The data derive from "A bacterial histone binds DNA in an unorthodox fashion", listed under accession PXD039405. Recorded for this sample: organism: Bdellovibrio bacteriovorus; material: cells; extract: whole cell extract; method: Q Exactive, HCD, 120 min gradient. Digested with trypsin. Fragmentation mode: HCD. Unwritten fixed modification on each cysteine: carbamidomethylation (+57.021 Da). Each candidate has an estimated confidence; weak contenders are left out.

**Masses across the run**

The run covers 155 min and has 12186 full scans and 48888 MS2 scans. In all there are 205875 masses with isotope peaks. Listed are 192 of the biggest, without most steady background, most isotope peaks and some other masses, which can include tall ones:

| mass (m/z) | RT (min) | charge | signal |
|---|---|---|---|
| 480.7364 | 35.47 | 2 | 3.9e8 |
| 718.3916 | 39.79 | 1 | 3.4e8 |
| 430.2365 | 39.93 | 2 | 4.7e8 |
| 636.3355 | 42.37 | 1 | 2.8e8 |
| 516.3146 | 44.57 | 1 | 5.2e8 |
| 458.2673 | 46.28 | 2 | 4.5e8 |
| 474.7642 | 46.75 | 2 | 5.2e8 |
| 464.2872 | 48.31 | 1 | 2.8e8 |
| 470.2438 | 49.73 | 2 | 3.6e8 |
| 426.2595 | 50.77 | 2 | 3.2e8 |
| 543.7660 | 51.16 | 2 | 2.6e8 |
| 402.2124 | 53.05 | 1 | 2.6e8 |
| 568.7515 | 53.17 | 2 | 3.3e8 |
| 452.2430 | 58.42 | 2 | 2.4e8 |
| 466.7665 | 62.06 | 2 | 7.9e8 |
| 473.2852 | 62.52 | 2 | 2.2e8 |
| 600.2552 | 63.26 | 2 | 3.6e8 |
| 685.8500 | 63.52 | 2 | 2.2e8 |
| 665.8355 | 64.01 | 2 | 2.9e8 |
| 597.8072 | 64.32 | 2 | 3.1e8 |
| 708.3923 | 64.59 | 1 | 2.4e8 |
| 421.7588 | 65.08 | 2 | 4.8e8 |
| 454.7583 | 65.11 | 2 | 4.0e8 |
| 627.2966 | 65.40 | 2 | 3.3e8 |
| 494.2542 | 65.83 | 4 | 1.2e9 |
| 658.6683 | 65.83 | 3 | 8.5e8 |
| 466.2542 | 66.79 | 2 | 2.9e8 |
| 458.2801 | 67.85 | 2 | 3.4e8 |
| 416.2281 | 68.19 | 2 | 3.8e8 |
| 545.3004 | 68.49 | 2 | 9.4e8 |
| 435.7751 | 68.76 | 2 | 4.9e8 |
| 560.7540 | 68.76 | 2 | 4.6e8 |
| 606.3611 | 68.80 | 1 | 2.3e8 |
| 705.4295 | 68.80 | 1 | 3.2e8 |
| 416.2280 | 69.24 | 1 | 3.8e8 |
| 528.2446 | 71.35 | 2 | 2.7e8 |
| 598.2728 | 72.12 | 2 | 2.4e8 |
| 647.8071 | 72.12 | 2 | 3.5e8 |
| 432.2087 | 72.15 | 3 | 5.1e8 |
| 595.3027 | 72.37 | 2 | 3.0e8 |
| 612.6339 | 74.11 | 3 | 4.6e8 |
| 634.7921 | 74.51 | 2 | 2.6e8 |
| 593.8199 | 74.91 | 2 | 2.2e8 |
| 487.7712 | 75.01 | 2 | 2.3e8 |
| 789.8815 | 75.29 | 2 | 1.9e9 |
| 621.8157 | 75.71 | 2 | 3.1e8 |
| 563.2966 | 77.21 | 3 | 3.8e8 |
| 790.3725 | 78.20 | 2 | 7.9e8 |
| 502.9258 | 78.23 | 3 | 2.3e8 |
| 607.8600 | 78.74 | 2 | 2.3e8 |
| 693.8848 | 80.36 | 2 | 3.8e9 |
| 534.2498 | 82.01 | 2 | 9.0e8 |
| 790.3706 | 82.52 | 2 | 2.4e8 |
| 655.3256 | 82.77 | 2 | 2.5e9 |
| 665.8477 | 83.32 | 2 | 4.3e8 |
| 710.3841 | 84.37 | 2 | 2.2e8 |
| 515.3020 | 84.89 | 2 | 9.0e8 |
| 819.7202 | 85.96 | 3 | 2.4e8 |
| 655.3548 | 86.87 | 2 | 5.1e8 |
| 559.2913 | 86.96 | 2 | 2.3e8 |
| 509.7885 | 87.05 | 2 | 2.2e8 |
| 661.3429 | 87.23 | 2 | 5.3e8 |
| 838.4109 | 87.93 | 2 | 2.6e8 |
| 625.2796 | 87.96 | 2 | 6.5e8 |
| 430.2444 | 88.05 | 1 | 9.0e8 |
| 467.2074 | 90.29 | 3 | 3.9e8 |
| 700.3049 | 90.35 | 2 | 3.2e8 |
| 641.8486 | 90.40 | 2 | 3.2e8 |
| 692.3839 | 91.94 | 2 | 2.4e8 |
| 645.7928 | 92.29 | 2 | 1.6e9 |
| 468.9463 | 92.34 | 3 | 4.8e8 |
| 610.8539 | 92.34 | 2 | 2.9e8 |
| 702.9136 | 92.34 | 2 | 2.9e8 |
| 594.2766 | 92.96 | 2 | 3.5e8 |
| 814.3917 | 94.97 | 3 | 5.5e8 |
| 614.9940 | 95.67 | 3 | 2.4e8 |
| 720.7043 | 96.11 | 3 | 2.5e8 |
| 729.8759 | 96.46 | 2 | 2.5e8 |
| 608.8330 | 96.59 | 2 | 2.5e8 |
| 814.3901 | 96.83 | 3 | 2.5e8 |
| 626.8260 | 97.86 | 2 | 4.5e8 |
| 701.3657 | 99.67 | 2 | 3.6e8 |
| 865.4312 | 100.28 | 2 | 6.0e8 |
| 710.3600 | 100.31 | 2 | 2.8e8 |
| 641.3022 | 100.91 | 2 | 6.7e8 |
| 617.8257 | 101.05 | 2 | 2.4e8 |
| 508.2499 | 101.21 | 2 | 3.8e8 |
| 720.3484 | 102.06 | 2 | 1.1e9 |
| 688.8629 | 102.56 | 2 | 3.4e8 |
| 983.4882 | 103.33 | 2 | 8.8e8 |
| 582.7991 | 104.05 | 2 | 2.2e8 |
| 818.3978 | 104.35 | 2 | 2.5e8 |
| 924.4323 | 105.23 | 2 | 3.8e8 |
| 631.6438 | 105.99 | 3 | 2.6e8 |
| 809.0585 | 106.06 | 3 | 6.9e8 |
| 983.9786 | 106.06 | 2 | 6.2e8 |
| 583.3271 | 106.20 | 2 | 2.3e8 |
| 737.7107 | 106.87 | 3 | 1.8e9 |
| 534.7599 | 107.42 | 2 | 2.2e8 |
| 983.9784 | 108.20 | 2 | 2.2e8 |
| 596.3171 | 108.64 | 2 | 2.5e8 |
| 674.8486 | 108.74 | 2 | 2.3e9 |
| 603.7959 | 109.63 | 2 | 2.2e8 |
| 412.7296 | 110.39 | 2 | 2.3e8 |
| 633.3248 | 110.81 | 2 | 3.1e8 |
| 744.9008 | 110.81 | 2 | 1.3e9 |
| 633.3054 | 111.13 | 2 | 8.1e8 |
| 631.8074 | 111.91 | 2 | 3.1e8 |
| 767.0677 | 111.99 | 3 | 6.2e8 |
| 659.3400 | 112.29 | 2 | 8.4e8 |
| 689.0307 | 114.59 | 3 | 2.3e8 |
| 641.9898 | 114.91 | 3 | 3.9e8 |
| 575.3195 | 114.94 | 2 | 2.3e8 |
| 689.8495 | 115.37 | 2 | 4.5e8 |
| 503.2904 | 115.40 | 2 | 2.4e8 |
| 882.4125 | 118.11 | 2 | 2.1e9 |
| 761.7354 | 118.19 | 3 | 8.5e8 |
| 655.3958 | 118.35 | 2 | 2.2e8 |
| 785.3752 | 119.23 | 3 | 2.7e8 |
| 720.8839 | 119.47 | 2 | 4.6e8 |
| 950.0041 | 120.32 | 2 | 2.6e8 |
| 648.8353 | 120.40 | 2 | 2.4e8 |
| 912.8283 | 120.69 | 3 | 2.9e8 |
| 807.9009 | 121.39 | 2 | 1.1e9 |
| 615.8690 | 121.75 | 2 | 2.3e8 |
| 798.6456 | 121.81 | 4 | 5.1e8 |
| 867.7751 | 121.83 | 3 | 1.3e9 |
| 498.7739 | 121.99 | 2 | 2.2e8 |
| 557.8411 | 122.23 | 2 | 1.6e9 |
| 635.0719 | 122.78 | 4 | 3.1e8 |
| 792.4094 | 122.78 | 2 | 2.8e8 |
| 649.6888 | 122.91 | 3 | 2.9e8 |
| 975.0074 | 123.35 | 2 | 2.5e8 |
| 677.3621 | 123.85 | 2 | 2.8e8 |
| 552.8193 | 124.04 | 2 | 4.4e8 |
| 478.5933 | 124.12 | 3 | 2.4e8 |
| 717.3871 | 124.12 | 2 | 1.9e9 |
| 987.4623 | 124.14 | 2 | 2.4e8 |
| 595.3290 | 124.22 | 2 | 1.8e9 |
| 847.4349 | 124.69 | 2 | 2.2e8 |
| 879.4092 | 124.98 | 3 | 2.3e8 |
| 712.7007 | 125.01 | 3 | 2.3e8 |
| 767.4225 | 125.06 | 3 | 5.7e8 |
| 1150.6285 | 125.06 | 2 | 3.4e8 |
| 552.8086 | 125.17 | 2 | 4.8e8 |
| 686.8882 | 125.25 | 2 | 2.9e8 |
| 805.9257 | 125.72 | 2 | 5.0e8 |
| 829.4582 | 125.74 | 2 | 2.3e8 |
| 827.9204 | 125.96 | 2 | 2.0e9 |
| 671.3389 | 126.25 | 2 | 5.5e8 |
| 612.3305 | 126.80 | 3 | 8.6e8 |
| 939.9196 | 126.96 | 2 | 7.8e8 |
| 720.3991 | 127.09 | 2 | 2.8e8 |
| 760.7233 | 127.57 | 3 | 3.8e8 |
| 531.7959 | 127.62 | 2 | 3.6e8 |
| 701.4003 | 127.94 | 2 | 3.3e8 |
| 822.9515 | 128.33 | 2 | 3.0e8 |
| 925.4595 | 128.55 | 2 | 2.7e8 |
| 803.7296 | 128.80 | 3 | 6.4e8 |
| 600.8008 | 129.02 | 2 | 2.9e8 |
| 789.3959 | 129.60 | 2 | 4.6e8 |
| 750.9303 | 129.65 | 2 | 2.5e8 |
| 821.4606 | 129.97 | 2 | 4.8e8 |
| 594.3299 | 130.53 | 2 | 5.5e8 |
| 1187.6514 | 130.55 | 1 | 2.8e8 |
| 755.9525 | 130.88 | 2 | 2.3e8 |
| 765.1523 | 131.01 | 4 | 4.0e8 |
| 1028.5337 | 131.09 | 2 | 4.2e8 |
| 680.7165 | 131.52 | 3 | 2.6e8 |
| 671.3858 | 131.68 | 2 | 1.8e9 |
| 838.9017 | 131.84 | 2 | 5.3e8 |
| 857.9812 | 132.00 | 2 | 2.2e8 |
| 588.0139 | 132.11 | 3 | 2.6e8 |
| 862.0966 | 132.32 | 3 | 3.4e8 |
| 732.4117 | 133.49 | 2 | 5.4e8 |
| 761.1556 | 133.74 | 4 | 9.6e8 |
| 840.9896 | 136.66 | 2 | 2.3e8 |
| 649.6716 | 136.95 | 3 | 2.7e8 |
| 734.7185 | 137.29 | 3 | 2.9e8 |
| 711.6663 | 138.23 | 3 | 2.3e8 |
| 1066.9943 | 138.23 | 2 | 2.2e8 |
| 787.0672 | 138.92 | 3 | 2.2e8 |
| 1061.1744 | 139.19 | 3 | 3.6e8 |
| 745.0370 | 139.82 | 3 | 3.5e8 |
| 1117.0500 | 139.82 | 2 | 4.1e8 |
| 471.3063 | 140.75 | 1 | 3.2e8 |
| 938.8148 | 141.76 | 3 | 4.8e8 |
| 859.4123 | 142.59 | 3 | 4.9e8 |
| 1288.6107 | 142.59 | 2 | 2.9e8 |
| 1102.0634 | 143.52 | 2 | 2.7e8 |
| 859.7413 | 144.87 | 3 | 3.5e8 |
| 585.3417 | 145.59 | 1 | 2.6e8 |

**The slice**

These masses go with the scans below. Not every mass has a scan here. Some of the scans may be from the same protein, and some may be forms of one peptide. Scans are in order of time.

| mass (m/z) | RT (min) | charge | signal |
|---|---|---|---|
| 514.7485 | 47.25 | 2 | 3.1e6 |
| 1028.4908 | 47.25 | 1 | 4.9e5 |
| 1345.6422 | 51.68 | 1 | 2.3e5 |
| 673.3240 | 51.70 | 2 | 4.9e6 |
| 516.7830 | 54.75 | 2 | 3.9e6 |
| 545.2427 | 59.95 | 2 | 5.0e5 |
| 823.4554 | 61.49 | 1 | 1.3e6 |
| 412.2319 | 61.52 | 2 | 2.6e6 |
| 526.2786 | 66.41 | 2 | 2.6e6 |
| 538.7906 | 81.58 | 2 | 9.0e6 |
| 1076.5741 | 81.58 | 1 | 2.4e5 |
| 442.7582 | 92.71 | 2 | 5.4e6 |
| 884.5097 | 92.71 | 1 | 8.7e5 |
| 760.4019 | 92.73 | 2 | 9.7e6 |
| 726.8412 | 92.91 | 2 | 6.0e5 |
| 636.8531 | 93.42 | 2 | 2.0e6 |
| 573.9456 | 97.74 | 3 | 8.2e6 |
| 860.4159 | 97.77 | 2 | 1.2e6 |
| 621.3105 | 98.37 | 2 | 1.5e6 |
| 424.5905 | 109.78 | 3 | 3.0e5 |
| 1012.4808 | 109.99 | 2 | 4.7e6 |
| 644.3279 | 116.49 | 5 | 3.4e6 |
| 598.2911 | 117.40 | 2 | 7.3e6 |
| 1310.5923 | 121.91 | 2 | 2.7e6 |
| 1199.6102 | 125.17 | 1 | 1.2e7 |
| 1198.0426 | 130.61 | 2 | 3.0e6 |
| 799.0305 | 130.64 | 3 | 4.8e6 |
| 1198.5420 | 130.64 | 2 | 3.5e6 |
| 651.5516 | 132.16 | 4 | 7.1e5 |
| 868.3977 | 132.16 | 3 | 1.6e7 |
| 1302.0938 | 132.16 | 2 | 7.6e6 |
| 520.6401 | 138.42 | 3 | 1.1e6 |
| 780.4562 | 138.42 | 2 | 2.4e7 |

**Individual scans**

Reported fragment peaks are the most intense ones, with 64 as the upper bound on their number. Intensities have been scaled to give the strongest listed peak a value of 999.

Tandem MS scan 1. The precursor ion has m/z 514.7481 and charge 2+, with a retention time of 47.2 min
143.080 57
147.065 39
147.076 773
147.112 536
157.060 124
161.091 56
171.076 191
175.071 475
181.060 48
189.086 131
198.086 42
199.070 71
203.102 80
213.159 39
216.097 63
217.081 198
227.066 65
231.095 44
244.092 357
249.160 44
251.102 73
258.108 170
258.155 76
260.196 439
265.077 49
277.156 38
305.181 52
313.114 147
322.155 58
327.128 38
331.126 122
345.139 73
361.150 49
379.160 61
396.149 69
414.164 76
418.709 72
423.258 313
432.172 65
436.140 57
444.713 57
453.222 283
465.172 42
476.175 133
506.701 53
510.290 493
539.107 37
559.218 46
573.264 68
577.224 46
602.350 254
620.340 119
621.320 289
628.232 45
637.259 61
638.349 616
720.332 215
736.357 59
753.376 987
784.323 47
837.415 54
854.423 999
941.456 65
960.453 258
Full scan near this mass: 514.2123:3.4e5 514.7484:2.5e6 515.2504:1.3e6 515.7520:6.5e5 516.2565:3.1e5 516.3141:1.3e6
Peptide: SSTDQSYLK
ID confidence: firm
Source protein: Schlafen group 3-like DNA/RNA helicase domain-containing protein (Bd2676, Q6MJU2)
Fragment matches: 147.076 a2; 147.112 y1; 157.060 b2-H2O; 161.091 internal ST-CO; 171.076 internal ST-H2O; 175.071 b2; 189.086 internal ST; 198.086 internal QS-H2O; 199.070 internal TD-H2O; 216.097 internal QS; 217.081 internal TD; 244.092 internal DQ; 249.160 internal YL-CO; 251.102 internal SY; 258.108 b3-H2O; 260.196 y2; 277.156 internal YL; 313.114 internal DQS-H2O; 327.128 internal TDQ-H2O; 331.126 internal DQS; 345.139 internal TDQ; 361.150 internal QSY-H2O; 379.160 internal QSY; 418.709 y7-H2O++; 423.258 y3; 432.172 internal STDQ; 510.290 y4; 620.340 y5-H2O; 621.320 y5-NH3; 638.349 y5; 736.357 y6-NH3; 753.376 y6; 854.423 y7; 941.456 y8

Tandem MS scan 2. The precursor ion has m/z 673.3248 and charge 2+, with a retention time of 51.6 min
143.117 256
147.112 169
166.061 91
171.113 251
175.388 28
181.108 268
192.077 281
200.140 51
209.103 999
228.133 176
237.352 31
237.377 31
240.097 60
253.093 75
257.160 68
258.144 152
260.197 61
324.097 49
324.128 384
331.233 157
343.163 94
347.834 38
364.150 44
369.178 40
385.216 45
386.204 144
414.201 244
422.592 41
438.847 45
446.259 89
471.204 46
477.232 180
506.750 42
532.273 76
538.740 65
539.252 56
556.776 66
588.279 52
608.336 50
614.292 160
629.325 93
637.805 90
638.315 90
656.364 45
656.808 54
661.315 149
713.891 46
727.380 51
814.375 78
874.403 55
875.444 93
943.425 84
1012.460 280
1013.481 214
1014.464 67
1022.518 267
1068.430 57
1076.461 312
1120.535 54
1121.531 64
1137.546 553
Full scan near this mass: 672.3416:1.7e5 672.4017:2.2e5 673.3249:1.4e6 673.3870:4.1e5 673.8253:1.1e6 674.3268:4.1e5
Peptide: AHDFTLEEQQK
ID confidence: firm
Source protein: Schlafen group 3-like DNA/RNA helicase domain-containing protein (Bd2676, Q6MJU2)
Fragment matches: 147.112 y1; 181.108 a2; 209.103 b2; 253.093 internal HD; 257.160 y2-H2O; 258.144 y2-NH3; 324.128 b3; 343.163 b6++; 364.150 internal DFT; 385.216 y3-H2O; 386.204 y3-NH3; 471.204 b4; 477.232 internal DFTL; 532.273 y4; 637.805 y10++; 661.315 y5; 814.375 b7; 875.444 y7; 943.425 b8; 1022.518 y8; 1120.535 y9-NH3; 1121.531 y9-NH3 isotope; 1137.546 y9

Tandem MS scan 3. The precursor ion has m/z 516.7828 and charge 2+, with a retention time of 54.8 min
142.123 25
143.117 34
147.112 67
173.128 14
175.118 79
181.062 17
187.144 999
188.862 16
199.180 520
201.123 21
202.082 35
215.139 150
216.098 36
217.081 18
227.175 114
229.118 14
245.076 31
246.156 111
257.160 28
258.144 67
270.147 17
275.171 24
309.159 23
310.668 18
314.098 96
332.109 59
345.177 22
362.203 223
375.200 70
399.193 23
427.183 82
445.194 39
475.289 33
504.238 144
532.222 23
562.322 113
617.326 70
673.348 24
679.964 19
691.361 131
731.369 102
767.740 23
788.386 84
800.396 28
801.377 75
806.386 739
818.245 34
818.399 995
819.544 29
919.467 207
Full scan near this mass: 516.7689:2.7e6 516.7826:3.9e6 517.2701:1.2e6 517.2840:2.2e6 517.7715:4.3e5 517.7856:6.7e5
Peptide: IIDESISQK
ID confidence: firm
Source protein: Schlafen group 3-like DNA/RNA helicase domain-containing protein (Bd2676, Q6MJU2)
Fragment matches: 147.112 y1; 199.180 a2; 227.175 b2; 257.160 y2-H2O; 258.144 y2-NH3; 275.171 y2; 314.098 internal DES-H2O; 332.109 internal DES; 345.177 y3-NH3; 362.203 y3; 445.194 internal IDES; 475.289 y4; 562.322 y5; 673.348 y6-H2O; 691.361 y6; 806.386 y7; 919.467 y8
Probably co-isolated: TISNLEEAR (2+), giving 175.118 y1; 215.139 b2; 246.156 y2; 375.200 y3; 504.238 y4; 617.326 y5; 731.369 y6; 818.399 y7

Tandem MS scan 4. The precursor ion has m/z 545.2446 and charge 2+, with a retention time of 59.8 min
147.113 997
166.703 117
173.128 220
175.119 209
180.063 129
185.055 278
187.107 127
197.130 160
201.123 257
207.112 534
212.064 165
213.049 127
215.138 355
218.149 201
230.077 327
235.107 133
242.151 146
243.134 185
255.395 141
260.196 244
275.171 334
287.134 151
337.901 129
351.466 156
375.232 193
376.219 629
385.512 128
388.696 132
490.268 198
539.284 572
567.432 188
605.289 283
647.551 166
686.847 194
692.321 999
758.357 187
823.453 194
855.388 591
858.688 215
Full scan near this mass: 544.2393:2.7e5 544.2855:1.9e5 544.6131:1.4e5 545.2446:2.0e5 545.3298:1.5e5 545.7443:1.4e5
Peptide: AYYSN[+0.9840]DISR
ID confidence: firm
Source protein: Schlafen group 3-like DNA/RNA helicase domain-containing protein (Bd2676, Q6MJU2)
Fragment matches: 175.119 y1; 207.112 a2; 235.107 b2; 375.232 y3; 490.268 y4; 605.289 y5; 692.321 y6; 855.388 y7

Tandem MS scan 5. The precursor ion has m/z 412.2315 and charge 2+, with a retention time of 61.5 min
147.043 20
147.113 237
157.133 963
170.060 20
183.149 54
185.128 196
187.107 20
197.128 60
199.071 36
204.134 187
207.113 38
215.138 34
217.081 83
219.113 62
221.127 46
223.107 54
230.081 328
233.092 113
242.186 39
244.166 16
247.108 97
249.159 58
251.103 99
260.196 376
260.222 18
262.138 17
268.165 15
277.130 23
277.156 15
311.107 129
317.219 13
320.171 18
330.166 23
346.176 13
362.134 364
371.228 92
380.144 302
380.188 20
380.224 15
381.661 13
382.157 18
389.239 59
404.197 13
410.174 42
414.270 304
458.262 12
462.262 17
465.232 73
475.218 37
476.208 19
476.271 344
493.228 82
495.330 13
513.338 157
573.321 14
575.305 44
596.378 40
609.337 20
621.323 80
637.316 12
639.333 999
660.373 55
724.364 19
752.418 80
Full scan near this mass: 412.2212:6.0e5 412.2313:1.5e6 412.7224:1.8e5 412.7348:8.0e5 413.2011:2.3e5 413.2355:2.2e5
Peptide: ALYSEIK
ID confidence: firm
Source protein: Schlafen group 3-like DNA/RNA helicase domain-containing protein (Bd2676, Q6MJU2)
Fragment matches: 147.113 y1; 157.133 a2; 185.128 b2; 199.071 internal SE-H2O; 217.081 internal SE; 223.107 internal YS-CO; 233.092 internal YS-H2O; 242.186 y2-H2O; 249.159 internal LY-CO; 251.103 internal YS; 260.196 y2; 277.156 internal LY; 320.171 y5++; 330.166 internal SEI; 362.134 internal YSE-H2O; 371.228 y3-H2O; 380.144 internal YSE; 389.239 y3; 458.262 y4-H2O; 476.271 y4; 493.228 internal LYSE; 621.323 y5-H2O; 639.333 y5; 752.418 y6
Probably co-isolated: YM[+15.9949]VPIGK (2+), giving 204.134 y2; 311.107 b2; 317.219 y3; 410.174 b3; 414.270 y4; 513.338 y5; 660.373 y6

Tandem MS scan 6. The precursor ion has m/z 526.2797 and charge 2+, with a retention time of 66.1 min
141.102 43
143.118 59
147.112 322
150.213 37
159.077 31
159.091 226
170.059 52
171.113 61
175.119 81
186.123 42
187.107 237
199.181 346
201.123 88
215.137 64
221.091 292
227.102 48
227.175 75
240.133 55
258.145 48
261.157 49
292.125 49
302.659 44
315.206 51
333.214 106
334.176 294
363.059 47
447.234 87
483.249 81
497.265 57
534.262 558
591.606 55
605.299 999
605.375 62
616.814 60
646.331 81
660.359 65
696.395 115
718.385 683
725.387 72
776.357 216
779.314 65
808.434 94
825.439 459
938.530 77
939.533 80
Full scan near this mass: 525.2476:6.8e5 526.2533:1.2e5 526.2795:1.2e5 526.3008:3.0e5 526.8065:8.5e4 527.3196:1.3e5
Peptide: YGILASSGAGR
ID confidence: firm
Source protein: Schlafen group 3-like DNA/RNA helicase domain-containing protein (Bd2676, Q6MJU2)
Fragment matches: 143.118 internal GI-CO; 159.077 internal AS; 171.113 internal GI; 175.119 y1; 199.181 internal IL-CO; 221.091 b2; 227.175 internal IL; 334.176 b3; 447.234 y5; 534.262 y6; 605.299 y7; 718.385 y8

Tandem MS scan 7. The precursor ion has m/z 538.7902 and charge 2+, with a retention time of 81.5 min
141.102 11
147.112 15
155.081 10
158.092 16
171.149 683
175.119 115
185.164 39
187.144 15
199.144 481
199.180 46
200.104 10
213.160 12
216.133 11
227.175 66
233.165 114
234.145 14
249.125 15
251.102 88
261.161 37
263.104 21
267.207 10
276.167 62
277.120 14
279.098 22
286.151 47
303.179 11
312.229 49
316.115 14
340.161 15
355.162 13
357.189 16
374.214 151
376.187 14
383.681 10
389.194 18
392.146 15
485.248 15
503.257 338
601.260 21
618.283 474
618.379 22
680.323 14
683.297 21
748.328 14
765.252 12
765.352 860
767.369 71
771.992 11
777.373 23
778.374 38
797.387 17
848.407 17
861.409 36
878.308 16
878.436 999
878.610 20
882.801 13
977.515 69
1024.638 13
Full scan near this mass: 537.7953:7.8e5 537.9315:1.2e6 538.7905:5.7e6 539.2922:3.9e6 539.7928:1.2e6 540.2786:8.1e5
Peptide: VVIFDEAQR
ID confidence: firm
Source protein: Schlafen group 3-like DNA/RNA helicase domain-containing protein (Bd2676, Q6MJU2)
Fragment matches: 158.092 y1-NH3; 171.149 a2; 175.119 y1; 185.164 internal VI-CO; 199.144 b2; 200.104 internal AQ; 213.160 internal VI; 233.165 internal IF-CO; 261.161 internal IF; 263.104 internal FD; 286.151 y2-NH3; 303.179 y2; 312.229 b3; 316.115 internal DEA; 357.189 y3-NH3; 374.214 y3; 376.187 internal IFD; 392.146 internal FDE; 485.248 y4-H2O; 503.257 y4; 601.260 y5-NH3; 618.283 y5; 748.328 y6-NH3; 765.352 y6; 861.409 y7-NH3; 878.436 y7

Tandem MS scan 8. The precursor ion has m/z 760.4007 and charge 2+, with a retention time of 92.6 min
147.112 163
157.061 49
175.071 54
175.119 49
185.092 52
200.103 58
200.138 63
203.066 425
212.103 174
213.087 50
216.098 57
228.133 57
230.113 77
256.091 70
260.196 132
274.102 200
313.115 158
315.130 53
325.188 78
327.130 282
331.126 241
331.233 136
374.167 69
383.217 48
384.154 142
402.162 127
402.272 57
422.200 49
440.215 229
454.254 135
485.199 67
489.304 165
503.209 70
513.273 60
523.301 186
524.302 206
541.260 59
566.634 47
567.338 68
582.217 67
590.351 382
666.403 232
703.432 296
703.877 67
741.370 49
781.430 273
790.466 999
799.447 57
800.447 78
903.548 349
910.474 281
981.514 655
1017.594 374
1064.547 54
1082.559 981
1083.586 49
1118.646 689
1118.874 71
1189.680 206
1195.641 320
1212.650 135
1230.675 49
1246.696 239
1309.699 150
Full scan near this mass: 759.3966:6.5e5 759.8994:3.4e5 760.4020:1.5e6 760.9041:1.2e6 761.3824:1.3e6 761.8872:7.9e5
Peptide: SDAGATNLSITSAALK
ID confidence: firm
Source protein: Schlafen group 3-like DNA/RNA helicase domain-containing protein (Bd2676, Q6MJU2)
Fragment matches: 147.112 y1; 175.071 a2; 200.103 internal AGA; 200.138 internal NL-CO; 203.066 b2; 212.103 internal GAT-H2O; 216.098 internal TN; 228.133 internal NL; 230.113 internal GAT; 256.091 b3-H2O; 260.196 y2; 274.102 b3; 313.115 b4-H2O; 315.130 internal DAGA; 331.126 b4; 331.233 y3; 374.167 a5; 384.154 b5-H2O; 402.162 b5; 402.272 y4; 485.199 b6-H2O; 489.304 y5; 503.209 b6; 590.351 y6; 703.432 y7; 790.466 y8; 903.548 y9; 1017.594 y10; 1118.646 y11; 1189.680 y12; 1246.696 y13

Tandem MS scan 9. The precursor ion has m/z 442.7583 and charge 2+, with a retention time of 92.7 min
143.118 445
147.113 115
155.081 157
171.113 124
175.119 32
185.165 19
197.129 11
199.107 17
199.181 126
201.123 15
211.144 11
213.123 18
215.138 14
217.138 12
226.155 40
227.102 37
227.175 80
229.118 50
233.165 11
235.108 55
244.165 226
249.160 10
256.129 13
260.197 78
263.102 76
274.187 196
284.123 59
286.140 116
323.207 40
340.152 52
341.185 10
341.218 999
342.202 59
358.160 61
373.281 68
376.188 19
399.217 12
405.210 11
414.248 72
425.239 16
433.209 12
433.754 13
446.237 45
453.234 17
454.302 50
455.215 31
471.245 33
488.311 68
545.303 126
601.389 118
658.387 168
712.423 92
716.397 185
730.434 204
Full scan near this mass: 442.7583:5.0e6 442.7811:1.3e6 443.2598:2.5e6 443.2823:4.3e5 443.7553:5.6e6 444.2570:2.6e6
Peptide: GPEIDLLK
ID confidence: firm
Source protein: Schlafen group 3-like DNA/RNA helicase domain-containing protein (Bd2676, Q6MJU2)
Fragment matches: 147.113 y1; 155.081 b2; 256.129 a3; 260.197 y2; 284.123 b3; 340.152 internal EID-H2O; 342.202 internal IDL; 358.160 internal EID; 373.281 y3; 414.248 y7++; 433.754 p-H2O++; 455.215 internal PEID; 471.245 internal EIDL; 488.311 y4; 601.389 y5; 712.423 y6-H2O; 730.434 y6
Probably co-isolated: GLDFIPPK (2+), giving 171.113 b2; 244.165 y2; 286.140 b3; 341.218 y3; 433.209 b4; 454.302 y4; 716.397 y6

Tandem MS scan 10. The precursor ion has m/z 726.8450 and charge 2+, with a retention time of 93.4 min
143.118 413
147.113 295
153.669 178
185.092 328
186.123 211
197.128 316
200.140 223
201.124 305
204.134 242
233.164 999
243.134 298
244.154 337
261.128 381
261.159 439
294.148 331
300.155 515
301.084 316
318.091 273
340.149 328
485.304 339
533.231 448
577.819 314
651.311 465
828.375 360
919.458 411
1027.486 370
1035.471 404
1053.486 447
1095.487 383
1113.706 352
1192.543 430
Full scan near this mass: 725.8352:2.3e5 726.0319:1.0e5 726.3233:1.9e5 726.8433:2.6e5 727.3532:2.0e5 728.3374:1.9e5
Peptide: not identified

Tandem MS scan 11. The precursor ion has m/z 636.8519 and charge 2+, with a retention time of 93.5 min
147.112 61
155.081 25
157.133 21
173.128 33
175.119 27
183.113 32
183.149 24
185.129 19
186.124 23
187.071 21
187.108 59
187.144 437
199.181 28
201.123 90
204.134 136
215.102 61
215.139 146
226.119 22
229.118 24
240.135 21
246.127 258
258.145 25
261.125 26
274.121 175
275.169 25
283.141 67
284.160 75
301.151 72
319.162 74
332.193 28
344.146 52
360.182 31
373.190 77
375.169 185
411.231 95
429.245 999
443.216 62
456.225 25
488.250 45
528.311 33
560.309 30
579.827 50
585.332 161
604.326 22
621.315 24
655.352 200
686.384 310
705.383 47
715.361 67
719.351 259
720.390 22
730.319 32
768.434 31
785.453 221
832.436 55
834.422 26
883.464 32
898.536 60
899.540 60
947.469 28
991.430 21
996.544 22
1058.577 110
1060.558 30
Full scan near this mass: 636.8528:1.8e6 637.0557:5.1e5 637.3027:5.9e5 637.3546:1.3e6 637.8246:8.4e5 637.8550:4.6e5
Peptide: TICLVTGVPGAGK
ID confidence: firm
Source protein: Schlafen group 3-like DNA/RNA helicase domain-containing protein (Bd2676, Q6MJU2)
Fragment matches: 147.112 y1; 155.081 internal PG; 173.128 internal VT-CO; 183.113 internal VT-H2O; 186.124 y2-H2O; 187.108 y2-NH3; 187.144 a2; 201.123 internal VT; 204.134 y2; 215.139 b2; 226.119 internal PGA; 246.127 internal IC-CO; 258.145 y3-NH3; 274.121 internal IC; 275.169 y3; 283.141 internal PGAG; 332.193 y4; 373.190 internal CLV; 375.169 b3; 429.245 y5; 488.250 b4; 528.311 y6; 585.332 y7; 686.384 y8; 768.434 y9-NH3; 785.453 y9; 898.536 y10; 899.540 y10 isotope; 1058.577 y11

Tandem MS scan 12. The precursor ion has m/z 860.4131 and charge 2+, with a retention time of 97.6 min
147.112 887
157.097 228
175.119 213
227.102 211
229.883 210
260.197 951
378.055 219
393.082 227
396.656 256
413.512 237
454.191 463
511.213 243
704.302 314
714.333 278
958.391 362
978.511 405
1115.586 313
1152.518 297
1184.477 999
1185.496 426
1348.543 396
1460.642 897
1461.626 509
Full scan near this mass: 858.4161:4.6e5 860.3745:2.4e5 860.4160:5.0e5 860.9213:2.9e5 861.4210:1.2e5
Peptide: GVADFDHSEPEYLIK
ID confidence: firm
Source protein: Schlafen group 3-like DNA/RNA helicase domain-containing protein (Bd2676, Q6MJU2)
Fragment matches: 147.112 y1; 157.097 b2; 227.102 internal EP; 260.197 y2; 958.391 b9; 978.511 y8; 1115.586 y9; 1184.477 b11; 1460.642 b13

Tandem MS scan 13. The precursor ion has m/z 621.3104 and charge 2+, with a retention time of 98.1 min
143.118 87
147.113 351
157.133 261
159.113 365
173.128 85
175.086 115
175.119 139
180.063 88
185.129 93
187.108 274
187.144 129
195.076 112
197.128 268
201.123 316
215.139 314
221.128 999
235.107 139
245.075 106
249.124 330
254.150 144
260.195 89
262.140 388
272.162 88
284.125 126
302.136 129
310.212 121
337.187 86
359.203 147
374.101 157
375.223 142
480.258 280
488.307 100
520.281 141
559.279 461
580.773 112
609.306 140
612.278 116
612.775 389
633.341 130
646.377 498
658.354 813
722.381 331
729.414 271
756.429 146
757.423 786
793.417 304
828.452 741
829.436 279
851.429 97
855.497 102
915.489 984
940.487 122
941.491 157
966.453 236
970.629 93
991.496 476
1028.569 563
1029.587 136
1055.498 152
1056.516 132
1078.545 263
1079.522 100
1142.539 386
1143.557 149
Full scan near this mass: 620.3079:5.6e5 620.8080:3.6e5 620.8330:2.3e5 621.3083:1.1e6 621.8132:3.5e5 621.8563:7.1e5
Peptide: VSDFM[+15.9949]SALLDK
ID confidence: firm
Source protein: Schlafen group 3-like DNA/RNA helicase domain-containing protein (Bd2676, Q6MJU2)
Fragment matches: 147.113 y1; 159.113 a2; 187.108 b2; 254.150 internal SAL-H2O; 262.140 y2; 272.162 internal SAL; 284.125 b3-H2O; 302.136 b3; 375.223 y3; 488.307 y4; 646.377 y6; 729.414 y7-CH4SO; 793.417 y7; 940.487 y8; 1055.498 y9; 1078.545 y10-CH4SO; 1142.539 y10
Probably co-isolated: LTLSAVVAESPR (2+), giving 175.119 y1; 215.139 b2; 359.203 y3; 559.279 y5; 658.354 y6; 757.423 y7; 828.452 y8; 915.489 y9; 1028.569 y10

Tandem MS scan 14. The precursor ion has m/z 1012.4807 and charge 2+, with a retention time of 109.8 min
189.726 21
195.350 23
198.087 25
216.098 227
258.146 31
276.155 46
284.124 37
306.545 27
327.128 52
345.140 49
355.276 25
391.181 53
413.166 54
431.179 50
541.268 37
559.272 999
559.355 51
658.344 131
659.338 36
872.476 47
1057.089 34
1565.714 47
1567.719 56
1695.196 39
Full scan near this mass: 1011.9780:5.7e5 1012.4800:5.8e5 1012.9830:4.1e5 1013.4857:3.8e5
Peptide: no confident match

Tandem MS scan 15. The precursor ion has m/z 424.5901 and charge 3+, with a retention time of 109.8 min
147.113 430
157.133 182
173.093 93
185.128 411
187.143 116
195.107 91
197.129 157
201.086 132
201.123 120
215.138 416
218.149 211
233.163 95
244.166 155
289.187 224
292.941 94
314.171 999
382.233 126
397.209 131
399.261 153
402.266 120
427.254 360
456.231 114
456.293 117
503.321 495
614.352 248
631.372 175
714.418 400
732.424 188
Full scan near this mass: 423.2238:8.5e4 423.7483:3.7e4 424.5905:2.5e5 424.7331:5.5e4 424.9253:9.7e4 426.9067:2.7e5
Peptide: LAELITQTLAAK
ID confidence: firm
Source protein: Uncharacterized protein (Bd3582, Q6MHG3)
Fragment matches: 147.113 y1; 157.133 a2; 173.093 internal AE-CO; 185.128 b2; 187.143 internal IT-CO; 197.129 internal IT-H2O; 201.086 internal AE; 201.123 y2-NH3; 215.138 internal IT; 218.149 y2; 289.187 y3; 314.171 b3; 399.261 a4; 402.266 y4; 427.254 b4; 503.321 y5; 614.352 y6-NH3; 631.372 y6; 714.418 y7-H2O; 732.424 y7

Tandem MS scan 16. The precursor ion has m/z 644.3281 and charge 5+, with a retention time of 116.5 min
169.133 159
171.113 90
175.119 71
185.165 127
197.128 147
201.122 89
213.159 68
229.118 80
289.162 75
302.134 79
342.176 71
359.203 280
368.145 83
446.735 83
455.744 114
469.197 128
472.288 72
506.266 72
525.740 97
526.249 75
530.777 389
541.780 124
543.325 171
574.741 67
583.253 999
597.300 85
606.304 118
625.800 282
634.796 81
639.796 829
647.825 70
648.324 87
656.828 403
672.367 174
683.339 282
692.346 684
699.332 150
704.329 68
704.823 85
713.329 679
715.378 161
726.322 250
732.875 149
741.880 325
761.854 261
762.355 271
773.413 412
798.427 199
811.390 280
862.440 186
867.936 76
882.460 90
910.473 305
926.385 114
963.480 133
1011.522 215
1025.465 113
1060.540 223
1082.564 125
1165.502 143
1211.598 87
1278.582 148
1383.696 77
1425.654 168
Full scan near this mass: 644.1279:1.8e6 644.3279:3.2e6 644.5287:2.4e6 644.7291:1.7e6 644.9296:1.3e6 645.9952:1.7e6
Peptide: NFHEGSHQIDIFPVLVATEATHTEALPSR with an M+1 precursor
ID confidence: firm
Source protein: Schlafen group 3-like DNA/RNA helicase domain-containing protein (Bd2676, Q6MJU2)
Fragment matches: 169.133 internal PV-CO; 171.113 internal VA; 175.119 y1; 185.165 internal VL-CO; 197.128 internal PV; 201.122 internal ID-CO; 213.159 internal VL; 229.118 internal ID; 302.134 internal ATE; 342.176 y3-NH3; 359.203 y3; 446.735 y8-H2O++; 455.744 y8++; 469.197 b8++; 472.288 y4; 506.266 y9++; 525.740 b9++; 541.780 y10++; 543.325 y5; 574.741 b10-NH3++; 583.253 b10++; 597.300 y11-H2O++; 606.304 y11++; 639.796 b11++; 647.825 y12-H2O++; 648.324 y12-H2O++ isotope; 656.828 y12++; 672.367 y6; 683.339 y13-H2O++; 692.346 y13++; 704.329 b12-H2O++; 704.823 b12-NH3++; 713.329 b12++; 732.875 y14-H2O++; 741.880 y14++; 761.854 b13++; 762.355 b13++ isotope; 773.413 y7; 798.427 y15++; 811.390 b14++; 867.936 b15++; 910.473 y8; 1011.522 y9; 1082.564 y10; 1165.502 b10; 1211.598 y11; 1278.582 b11; 1383.696 y13; 1425.654 b12

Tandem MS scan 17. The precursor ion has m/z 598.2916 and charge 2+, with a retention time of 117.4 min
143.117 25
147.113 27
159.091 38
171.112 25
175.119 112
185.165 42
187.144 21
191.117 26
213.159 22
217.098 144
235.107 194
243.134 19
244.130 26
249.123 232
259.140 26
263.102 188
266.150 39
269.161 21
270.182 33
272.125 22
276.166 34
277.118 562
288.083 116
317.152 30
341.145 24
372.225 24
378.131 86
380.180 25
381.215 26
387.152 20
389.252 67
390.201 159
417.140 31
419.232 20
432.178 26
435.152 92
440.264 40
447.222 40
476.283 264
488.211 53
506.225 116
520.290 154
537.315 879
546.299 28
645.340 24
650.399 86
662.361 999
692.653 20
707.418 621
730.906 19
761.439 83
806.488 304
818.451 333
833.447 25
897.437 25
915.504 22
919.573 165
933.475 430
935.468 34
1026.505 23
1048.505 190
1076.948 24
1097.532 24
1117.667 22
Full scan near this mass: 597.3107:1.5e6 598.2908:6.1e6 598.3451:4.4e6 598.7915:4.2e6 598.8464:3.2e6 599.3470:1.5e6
Peptide: FDDGVWSLTR
ID confidence: firm
Source protein: Schlafen group 3-like DNA/RNA helicase domain-containing protein (Bd2676, Q6MJU2)
Fragment matches: 159.091 imm(W); 175.119 y1; 235.107 a2; 259.140 y2-NH3; 263.102 b2; 272.125 internal DGV; 276.166 y2; 288.083 internal DDG; 372.225 y3-NH3; 378.131 b3; 381.215 y6++; 387.152 internal DDGV; 389.252 y3; 417.140 b4-H2O; 435.152 b4; 476.283 y4; 645.340 y5-NH3; 662.361 y5; 761.439 y6; 818.451 y7; 933.475 y8; 1048.505 y9
Probably co-isolated: FELVGIPPAPR (2+), giving 277.118 b2; 390.201 b3; 440.264 y4; 537.315 y5; 650.399 y6; 707.418 y7; 806.488 y8; 919.573 y9

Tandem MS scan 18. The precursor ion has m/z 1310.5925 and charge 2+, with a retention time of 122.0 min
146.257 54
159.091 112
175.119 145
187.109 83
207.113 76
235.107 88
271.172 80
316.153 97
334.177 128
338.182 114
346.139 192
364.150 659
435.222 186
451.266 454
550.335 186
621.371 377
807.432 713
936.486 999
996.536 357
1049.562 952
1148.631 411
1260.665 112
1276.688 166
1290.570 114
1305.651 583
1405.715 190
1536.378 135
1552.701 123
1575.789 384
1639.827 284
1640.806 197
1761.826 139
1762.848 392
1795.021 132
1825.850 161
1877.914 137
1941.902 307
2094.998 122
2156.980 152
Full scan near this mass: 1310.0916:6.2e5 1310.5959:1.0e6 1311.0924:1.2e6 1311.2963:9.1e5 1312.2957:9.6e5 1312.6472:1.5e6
Peptide: FTDVSEDGESM[+15.9949]EQVIEGEAVLYR with an M+1 precursor
ID confidence: firm
Source protein: Uncharacterized protein (Bd3582, Q6MHG3)
Fragment matches: 175.119 y1; 187.109 internal VS; 316.153 internal TDV; 338.182 y2; 346.139 b3-H2O; 364.150 b3; 451.266 y3; 550.335 y4; 621.371 y5; 807.432 y7; 936.486 y8; 1049.562 y9; 1148.631 y10; 1276.688 y11; 1825.850 y16; 2156.980 y19

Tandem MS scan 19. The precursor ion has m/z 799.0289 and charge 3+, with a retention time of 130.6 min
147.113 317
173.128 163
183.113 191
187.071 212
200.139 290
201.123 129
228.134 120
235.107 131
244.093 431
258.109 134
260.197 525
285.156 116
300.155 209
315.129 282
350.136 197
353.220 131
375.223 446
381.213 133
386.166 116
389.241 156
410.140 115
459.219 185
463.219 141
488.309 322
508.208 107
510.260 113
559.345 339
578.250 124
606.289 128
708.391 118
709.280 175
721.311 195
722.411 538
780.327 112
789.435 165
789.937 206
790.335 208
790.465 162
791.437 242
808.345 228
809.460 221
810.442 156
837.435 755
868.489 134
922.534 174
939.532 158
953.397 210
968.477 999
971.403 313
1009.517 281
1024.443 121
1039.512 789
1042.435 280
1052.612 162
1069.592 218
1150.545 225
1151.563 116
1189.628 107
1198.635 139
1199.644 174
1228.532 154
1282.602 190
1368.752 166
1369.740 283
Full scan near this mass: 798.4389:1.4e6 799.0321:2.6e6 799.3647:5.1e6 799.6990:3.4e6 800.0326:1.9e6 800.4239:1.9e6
Peptide: VGSSQFDSYAADQAMDYALDLK
ID confidence: firm
Source protein: Schlafen group 3-like DNA/RNA helicase domain-containing protein (Bd2676, Q6MJU2)
Fragment matches: 147.113 y1; 187.071 internal AD; 235.107 internal YA; 244.093 internal DQ; 258.109 internal AAD; 260.197 y2; 300.155 internal ALD; 315.129 internal ADQ; 350.136 internal FDS; 375.223 y3; 386.166 internal AADQ; 410.140 internal MDY; 459.219 b5; 463.219 internal DYAL; 488.309 y4; 559.345 y5; 606.289 b6; 721.311 b7; 722.411 y6; 790.335 b8-H2O; 808.345 b8; 837.435 y7; 953.397 b9-H2O; 968.477 y8; 971.403 b9; 1024.443 b10-H2O; 1039.512 y9; 1042.435 b10; 1150.545 y10-NH3; 1282.602 y11
Probably co-isolated: QVGLEFLTGYVIEK (2+), giving 228.134 b2; 285.156 b3; 389.241 y3; 708.391 y6; 1069.592 y9; 1198.635 y10

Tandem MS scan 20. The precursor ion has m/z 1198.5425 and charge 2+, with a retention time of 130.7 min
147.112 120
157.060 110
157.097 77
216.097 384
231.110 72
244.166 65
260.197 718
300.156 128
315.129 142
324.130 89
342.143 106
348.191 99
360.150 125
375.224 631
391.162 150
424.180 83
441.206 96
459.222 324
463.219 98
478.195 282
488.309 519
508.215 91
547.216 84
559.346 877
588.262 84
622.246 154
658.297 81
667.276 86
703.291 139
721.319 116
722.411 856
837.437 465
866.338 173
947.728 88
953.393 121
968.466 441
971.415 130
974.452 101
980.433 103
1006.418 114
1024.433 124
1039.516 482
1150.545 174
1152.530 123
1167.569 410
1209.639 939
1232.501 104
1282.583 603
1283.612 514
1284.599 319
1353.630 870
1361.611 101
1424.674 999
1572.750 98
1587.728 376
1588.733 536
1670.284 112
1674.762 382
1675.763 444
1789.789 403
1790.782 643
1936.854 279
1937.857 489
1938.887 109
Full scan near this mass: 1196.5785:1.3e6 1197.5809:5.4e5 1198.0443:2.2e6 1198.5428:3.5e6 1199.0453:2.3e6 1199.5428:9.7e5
Peptide: VGSSQFDSYAADQAMDYALDLK with an M+1 precursor
ID confidence: firm
Source protein: Schlafen group 3-like DNA/RNA helicase domain-containing protein (Bd2676, Q6MJU2)
Fragment matches: 147.112 y1; 157.097 b2; 216.097 internal SQ; 260.197 y2; 300.156 internal ALD; 315.129 internal ADQ; 348.191 internal YAL; 360.150 internal GSSQ; 375.224 y3; 391.162 internal QFD; 441.206 b5-H2O; 459.222 b5; 463.219 internal DYAL; 478.195 internal SQFD; 488.309 y4; 559.346 y5; 703.291 b7-H2O; 721.319 b7; 722.411 y6; 837.437 y7; 953.393 b9-H2O; 968.466 y8; 971.415 b9; 1024.433 b10-H2O; 1039.516 y9; 1150.545 y10-NH3; 1167.569 y10; 1282.583 y11; 1353.630 y12; 1424.674 y13; 1587.728 y14; 1588.733 y14 isotope; 1674.762 y15; 1675.763 y15 isotope; 1789.789 y16; 1790.782 y16 isotope; 1936.854 y17; 1937.857 y17 isotope

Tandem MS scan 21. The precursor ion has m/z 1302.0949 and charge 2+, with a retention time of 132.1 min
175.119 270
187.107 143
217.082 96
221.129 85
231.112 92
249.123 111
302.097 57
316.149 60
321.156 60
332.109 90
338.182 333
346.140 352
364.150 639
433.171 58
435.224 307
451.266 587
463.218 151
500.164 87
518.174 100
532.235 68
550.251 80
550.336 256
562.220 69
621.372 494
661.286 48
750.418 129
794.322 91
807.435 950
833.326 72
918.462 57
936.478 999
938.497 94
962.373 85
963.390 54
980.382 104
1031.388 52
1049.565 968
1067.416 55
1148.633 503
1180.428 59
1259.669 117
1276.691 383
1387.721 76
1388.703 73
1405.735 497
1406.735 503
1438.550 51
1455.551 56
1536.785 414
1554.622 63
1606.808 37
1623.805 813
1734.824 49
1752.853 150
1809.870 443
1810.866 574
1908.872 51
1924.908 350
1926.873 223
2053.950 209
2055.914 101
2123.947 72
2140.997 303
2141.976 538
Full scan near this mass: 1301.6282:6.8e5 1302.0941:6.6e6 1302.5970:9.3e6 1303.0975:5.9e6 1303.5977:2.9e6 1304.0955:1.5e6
Peptide: FTDVSEDGESMEQVIEGEAVLYR
ID confidence: firm
Source protein: Uncharacterized protein (Bd3582, Q6MHG3)
Fragment matches: 175.119 y1; 187.107 internal VS; 217.082 internal TD; 221.129 a2; 231.112 b2-H2O; 249.123 b2; 302.097 internal EDG; 316.149 internal TDV; 321.156 y2-NH3; 332.109 internal SED; 338.182 y2; 346.140 b3-H2O; 364.150 b3; 435.224 a4; 451.266 y3; 463.218 b4; 532.235 b5-H2O; 550.251 b5; 550.336 y4; 621.372 y5; 661.286 b6-H2O; 750.418 y6; 794.322 b7; 807.435 y7; 833.326 b8-H2O; 918.462 y8-H2O; 936.478 y8; 962.373 b9-H2O; 980.382 b9; 1049.565 y9; 1067.416 b10; 1148.633 y10; 1259.669 y11-NH3; 1276.691 y11; 1387.721 y12-H2O; 1388.703 y12-NH3; 1405.735 y12; 1406.735 y12 isotope; 1455.551 b13; 1536.785 y13; 1554.622 b14; 1623.805 y14; 1734.824 y15-H2O; 1752.853 y15; 1809.870 y16; 1810.866 y16 isotope; 1924.908 y17; 2053.950 y18; 2123.947 y19-NH3

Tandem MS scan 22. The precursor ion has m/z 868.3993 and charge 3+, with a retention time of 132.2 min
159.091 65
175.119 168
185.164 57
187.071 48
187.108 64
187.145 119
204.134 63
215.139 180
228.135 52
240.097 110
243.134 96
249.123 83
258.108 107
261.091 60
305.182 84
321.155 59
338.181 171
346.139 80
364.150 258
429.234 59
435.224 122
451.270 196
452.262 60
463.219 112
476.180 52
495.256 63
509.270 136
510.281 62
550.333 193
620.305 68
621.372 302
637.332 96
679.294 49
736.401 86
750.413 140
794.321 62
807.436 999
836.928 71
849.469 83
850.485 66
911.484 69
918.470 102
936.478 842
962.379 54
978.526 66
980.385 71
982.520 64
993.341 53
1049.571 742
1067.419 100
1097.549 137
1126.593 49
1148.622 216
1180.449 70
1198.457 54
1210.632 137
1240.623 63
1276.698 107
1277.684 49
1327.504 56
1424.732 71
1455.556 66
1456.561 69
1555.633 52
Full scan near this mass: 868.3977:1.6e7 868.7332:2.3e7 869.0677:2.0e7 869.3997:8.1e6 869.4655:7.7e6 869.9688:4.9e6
Same neutral mass as scan 21, in a different charge state and at about the same time. Shared peaks include that scan's y4, y5, y6, y7, y8, y9, y10 and y11.
Peptide: FTDVSEDGESMEQVIEGEAVLYR
ID confidence: firm
Source protein: Uncharacterized protein (Bd3582, Q6MHG3)
Fragment matches: 175.119 y1; 187.071 internal GE; 187.108 internal VS; 215.139 internal IE-CO; 228.135 internal QV; 240.097 internal EQ-H2O; 243.134 internal IE; 249.123 b2; 258.108 internal EQ; 261.091 internal ME; 321.155 y2-NH3; 338.181 y2; 346.139 b3-H2O; 364.150 b3; 435.224 a4; 451.270 y3; 463.219 b4; 476.180 internal SMEQ; 550.333 y4; 621.372 y5; 679.294 b6; 750.413 y6; 794.321 b7; 807.436 y7; 918.470 y8-H2O; 936.478 y8; 962.379 b9-H2O; 980.385 b9; 1049.571 y9; 1067.419 b10; 1148.622 y10; 1180.449 b11-H2O; 1198.457 b11; 1276.698 y11; 1327.504 b12; 1455.556 b13; 1456.561 b13 isotope

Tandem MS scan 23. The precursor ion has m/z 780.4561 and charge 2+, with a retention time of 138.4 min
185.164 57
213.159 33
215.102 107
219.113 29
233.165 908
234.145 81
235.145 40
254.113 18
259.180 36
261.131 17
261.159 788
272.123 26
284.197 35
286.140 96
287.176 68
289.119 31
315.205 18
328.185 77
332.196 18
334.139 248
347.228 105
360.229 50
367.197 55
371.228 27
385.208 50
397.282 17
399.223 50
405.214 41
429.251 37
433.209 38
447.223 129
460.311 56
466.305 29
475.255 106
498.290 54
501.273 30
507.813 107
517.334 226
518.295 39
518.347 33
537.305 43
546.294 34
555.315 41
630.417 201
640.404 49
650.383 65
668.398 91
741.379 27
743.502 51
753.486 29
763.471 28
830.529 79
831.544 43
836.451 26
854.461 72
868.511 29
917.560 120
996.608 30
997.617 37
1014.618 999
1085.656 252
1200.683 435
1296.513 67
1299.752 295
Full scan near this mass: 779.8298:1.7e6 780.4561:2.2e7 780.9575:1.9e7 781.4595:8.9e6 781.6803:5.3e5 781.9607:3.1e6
Peptide: FLVDAPSSILGLLSK
ID confidence: firm
Source protein: Schlafen group 3-like DNA/RNA helicase domain-containing protein (Bd2676, Q6MJU2)
Fragment matches: 185.164 internal LV-CO; 213.159 internal LV; 215.102 internal VD; 233.165 a2; 234.145 y2; 254.113 internal PSS-H2O; 261.159 b2; 272.123 internal PSS; 284.197 internal ILG; 286.140 internal VDA; 328.185 internal LVD; 347.228 y3; 360.229 b3; 371.228 internal SILG; 385.208 internal PSSI; 397.282 internal ILGL; 399.223 internal LVDA; 460.311 y4; 475.255 b4; 498.290 internal PSSIL; 507.813 y10++; 517.334 y5; 518.295 a5; 546.294 b5; 555.315 internal PSSILG; 630.417 y6; 650.383 y13++; 743.502 y7; 830.529 y8; 917.560 y9; 996.608 y10-H2O; 997.617 y10-H2O isotope; 1014.618 y10; 1085.656 y11; 1200.683 y12; 1299.752 y13

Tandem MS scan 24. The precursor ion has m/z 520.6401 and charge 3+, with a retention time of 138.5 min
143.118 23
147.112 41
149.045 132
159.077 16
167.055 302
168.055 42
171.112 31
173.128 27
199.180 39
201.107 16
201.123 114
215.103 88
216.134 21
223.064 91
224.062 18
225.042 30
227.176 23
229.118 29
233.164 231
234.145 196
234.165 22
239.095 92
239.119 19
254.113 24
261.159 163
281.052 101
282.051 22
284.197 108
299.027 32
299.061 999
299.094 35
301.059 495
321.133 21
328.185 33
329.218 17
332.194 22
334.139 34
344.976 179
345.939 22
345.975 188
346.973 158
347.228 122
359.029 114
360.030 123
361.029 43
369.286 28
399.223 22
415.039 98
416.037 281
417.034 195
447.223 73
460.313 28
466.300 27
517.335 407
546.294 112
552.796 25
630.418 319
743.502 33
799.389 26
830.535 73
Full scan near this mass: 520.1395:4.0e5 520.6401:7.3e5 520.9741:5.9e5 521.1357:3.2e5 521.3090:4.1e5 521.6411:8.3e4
Same neutral mass as scan 23, in a different charge state and at about the same time. Shared peaks include scan 23's b5, y2, y3, y4, y5, y6, y7 and y8.
Peptide: FLVDAPSSILGLLSK
ID confidence: firm
Source protein: Schlafen group 3-like DNA/RNA helicase domain-containing protein (Bd2676, Q6MJU2)
Fragment matches: 147.112 y1; 216.134 y2-H2O; 233.164 a2; 234.145 y2; 261.159 b2; 284.197 internal ILG; 328.185 internal LVD; 329.218 y3-H2O; 347.228 y3; 399.223 internal LVDA; 460.313 y4; 517.335 y5; 546.294 b5; 630.418 y6; 743.502 y7; 830.535 y8

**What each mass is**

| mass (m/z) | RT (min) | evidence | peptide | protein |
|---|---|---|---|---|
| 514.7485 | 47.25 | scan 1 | SSTDQSYLK | Schlafen group 3-like DNA/RNA helicase domain-containing protein (Q6MJU2) |
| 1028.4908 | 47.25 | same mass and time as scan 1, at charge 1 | SSTDQSYLK | Schlafen group 3-like DNA/RNA helicase domain-containing protein (Q6MJU2) |
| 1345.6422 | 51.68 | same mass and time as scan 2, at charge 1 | AHDFTLEEQQK | Schlafen group 3-like DNA/RNA helicase domain-containing protein (Q6MJU2) |
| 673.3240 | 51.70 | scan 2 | AHDFTLEEQQK | Schlafen group 3-like DNA/RNA helicase domain-containing protein (Q6MJU2) |
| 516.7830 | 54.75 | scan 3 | IIDESISQK | Schlafen group 3-like DNA/RNA helicase domain-containing protein (Q6MJU2) |
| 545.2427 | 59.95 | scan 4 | AYYSN[+0.9840]DISR | Schlafen group 3-like DNA/RNA helicase domain-containing protein (Q6MJU2) |
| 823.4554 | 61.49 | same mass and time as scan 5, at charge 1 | ALYSEIK | Schlafen group 3-like DNA/RNA helicase domain-containing protein (Q6MJU2) |
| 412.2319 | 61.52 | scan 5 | ALYSEIK | Schlafen group 3-like DNA/RNA helicase domain-containing protein (Q6MJU2) |
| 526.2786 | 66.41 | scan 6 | YGILASSGAGR | Schlafen group 3-like DNA/RNA helicase domain-containing protein (Q6MJU2) |
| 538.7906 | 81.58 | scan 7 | VVIFDEAQR | Schlafen group 3-like DNA/RNA helicase domain-containing protein (Q6MJU2) |
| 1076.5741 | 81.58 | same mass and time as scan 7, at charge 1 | VVIFDEAQR | Schlafen group 3-like DNA/RNA helicase domain-containing protein (Q6MJU2) |
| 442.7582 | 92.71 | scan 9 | GPEIDLLK | Schlafen group 3-like DNA/RNA helicase domain-containing protein (Q6MJU2) |
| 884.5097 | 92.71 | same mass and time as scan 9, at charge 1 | GPEIDLLK | Schlafen group 3-like DNA/RNA helicase domain-containing protein (Q6MJU2) |
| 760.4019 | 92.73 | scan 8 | SDAGATNLSITSAALK | Schlafen group 3-like DNA/RNA helicase domain-containing protein (Q6MJU2) |
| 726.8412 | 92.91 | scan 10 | not assigned | - |
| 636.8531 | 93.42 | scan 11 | TICLVTGVPGAGK | Schlafen group 3-like DNA/RNA helicase domain-containing protein (Q6MJU2) |
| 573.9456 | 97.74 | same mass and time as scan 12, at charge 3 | GVADFDHSEPEYLIK | Schlafen group 3-like DNA/RNA helicase domain-containing protein (Q6MJU2) |
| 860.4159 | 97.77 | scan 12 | GVADFDHSEPEYLIK | Schlafen group 3-like DNA/RNA helicase domain-containing protein (Q6MJU2) |
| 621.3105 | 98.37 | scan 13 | VSDFM[+15.9949]SALLDK | Schlafen group 3-like DNA/RNA helicase domain-containing protein (Q6MJU2) |
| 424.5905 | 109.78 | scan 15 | LAELITQTLAAK | Uncharacterized protein (Q6MHG3) |
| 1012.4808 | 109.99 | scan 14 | not assigned | - |
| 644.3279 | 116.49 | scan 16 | NFHEGSHQIDIFPVLVATEATHTEALPSR with an M+1 precursor | Schlafen group 3-like DNA/RNA helicase domain-containing protein (Q6MJU2) |
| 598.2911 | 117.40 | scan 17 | FDDGVWSLTR | Schlafen group 3-like DNA/RNA helicase domain-containing protein (Q6MJU2) |
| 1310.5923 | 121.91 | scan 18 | FTDVSEDGESM[+15.9949]EQVIEGEAVLYR with an M+1 precursor | Uncharacterized protein (Q6MHG3) |
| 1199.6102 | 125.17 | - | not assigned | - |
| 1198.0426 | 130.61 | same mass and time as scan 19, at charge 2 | VGSSQFDSYAADQAMDYALDLK | Schlafen group 3-like DNA/RNA helicase domain-containing protein (Q6MJU2) |
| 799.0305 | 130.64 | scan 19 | VGSSQFDSYAADQAMDYALDLK | Schlafen group 3-like DNA/RNA helicase domain-containing protein (Q6MJU2) |
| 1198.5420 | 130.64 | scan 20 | VGSSQFDSYAADQAMDYALDLK with an M+1 precursor | Schlafen group 3-like DNA/RNA helicase domain-containing protein (Q6MJU2) |
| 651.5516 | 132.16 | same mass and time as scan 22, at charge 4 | FTDVSEDGESMEQVIEGEAVLYR | Uncharacterized protein (Q6MHG3) |
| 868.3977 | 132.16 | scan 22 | FTDVSEDGESMEQVIEGEAVLYR | Uncharacterized protein (Q6MHG3) |
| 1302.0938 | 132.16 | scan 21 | FTDVSEDGESMEQVIEGEAVLYR | Uncharacterized protein (Q6MHG3) |
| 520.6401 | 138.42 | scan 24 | FLVDAPSSILGLLSK | Schlafen group 3-like DNA/RNA helicase domain-containing protein (Q6MJU2) |
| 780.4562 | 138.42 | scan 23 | FLVDAPSSILGLLSK | Schlafen group 3-like DNA/RNA helicase domain-containing protein (Q6MJU2) |

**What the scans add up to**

- Scans 1, 2, 3, 4, 5, 6, 7, 8, 9, 11, 12, 13, 16, 17, 19, 20, 23 and 24: 16 peptides of Schlafen group 3-like DNA/RNA helicase domain-containing protein (Bd2676, Q6MJU2). These scans cover residues 4-38, 89-149, 168-175, 206-221, 223-231, 234-246, 331-339, 355-369, 458-468, 475-481, 509-519 and 598-606 of its 652 residues.
- Scans 15, 18, 21 and 22: 2 peptides of Uncharacterized protein (Bd3582, Q6MHG3). These scans cover residues 39-50 and 80-102 of its 166 residues.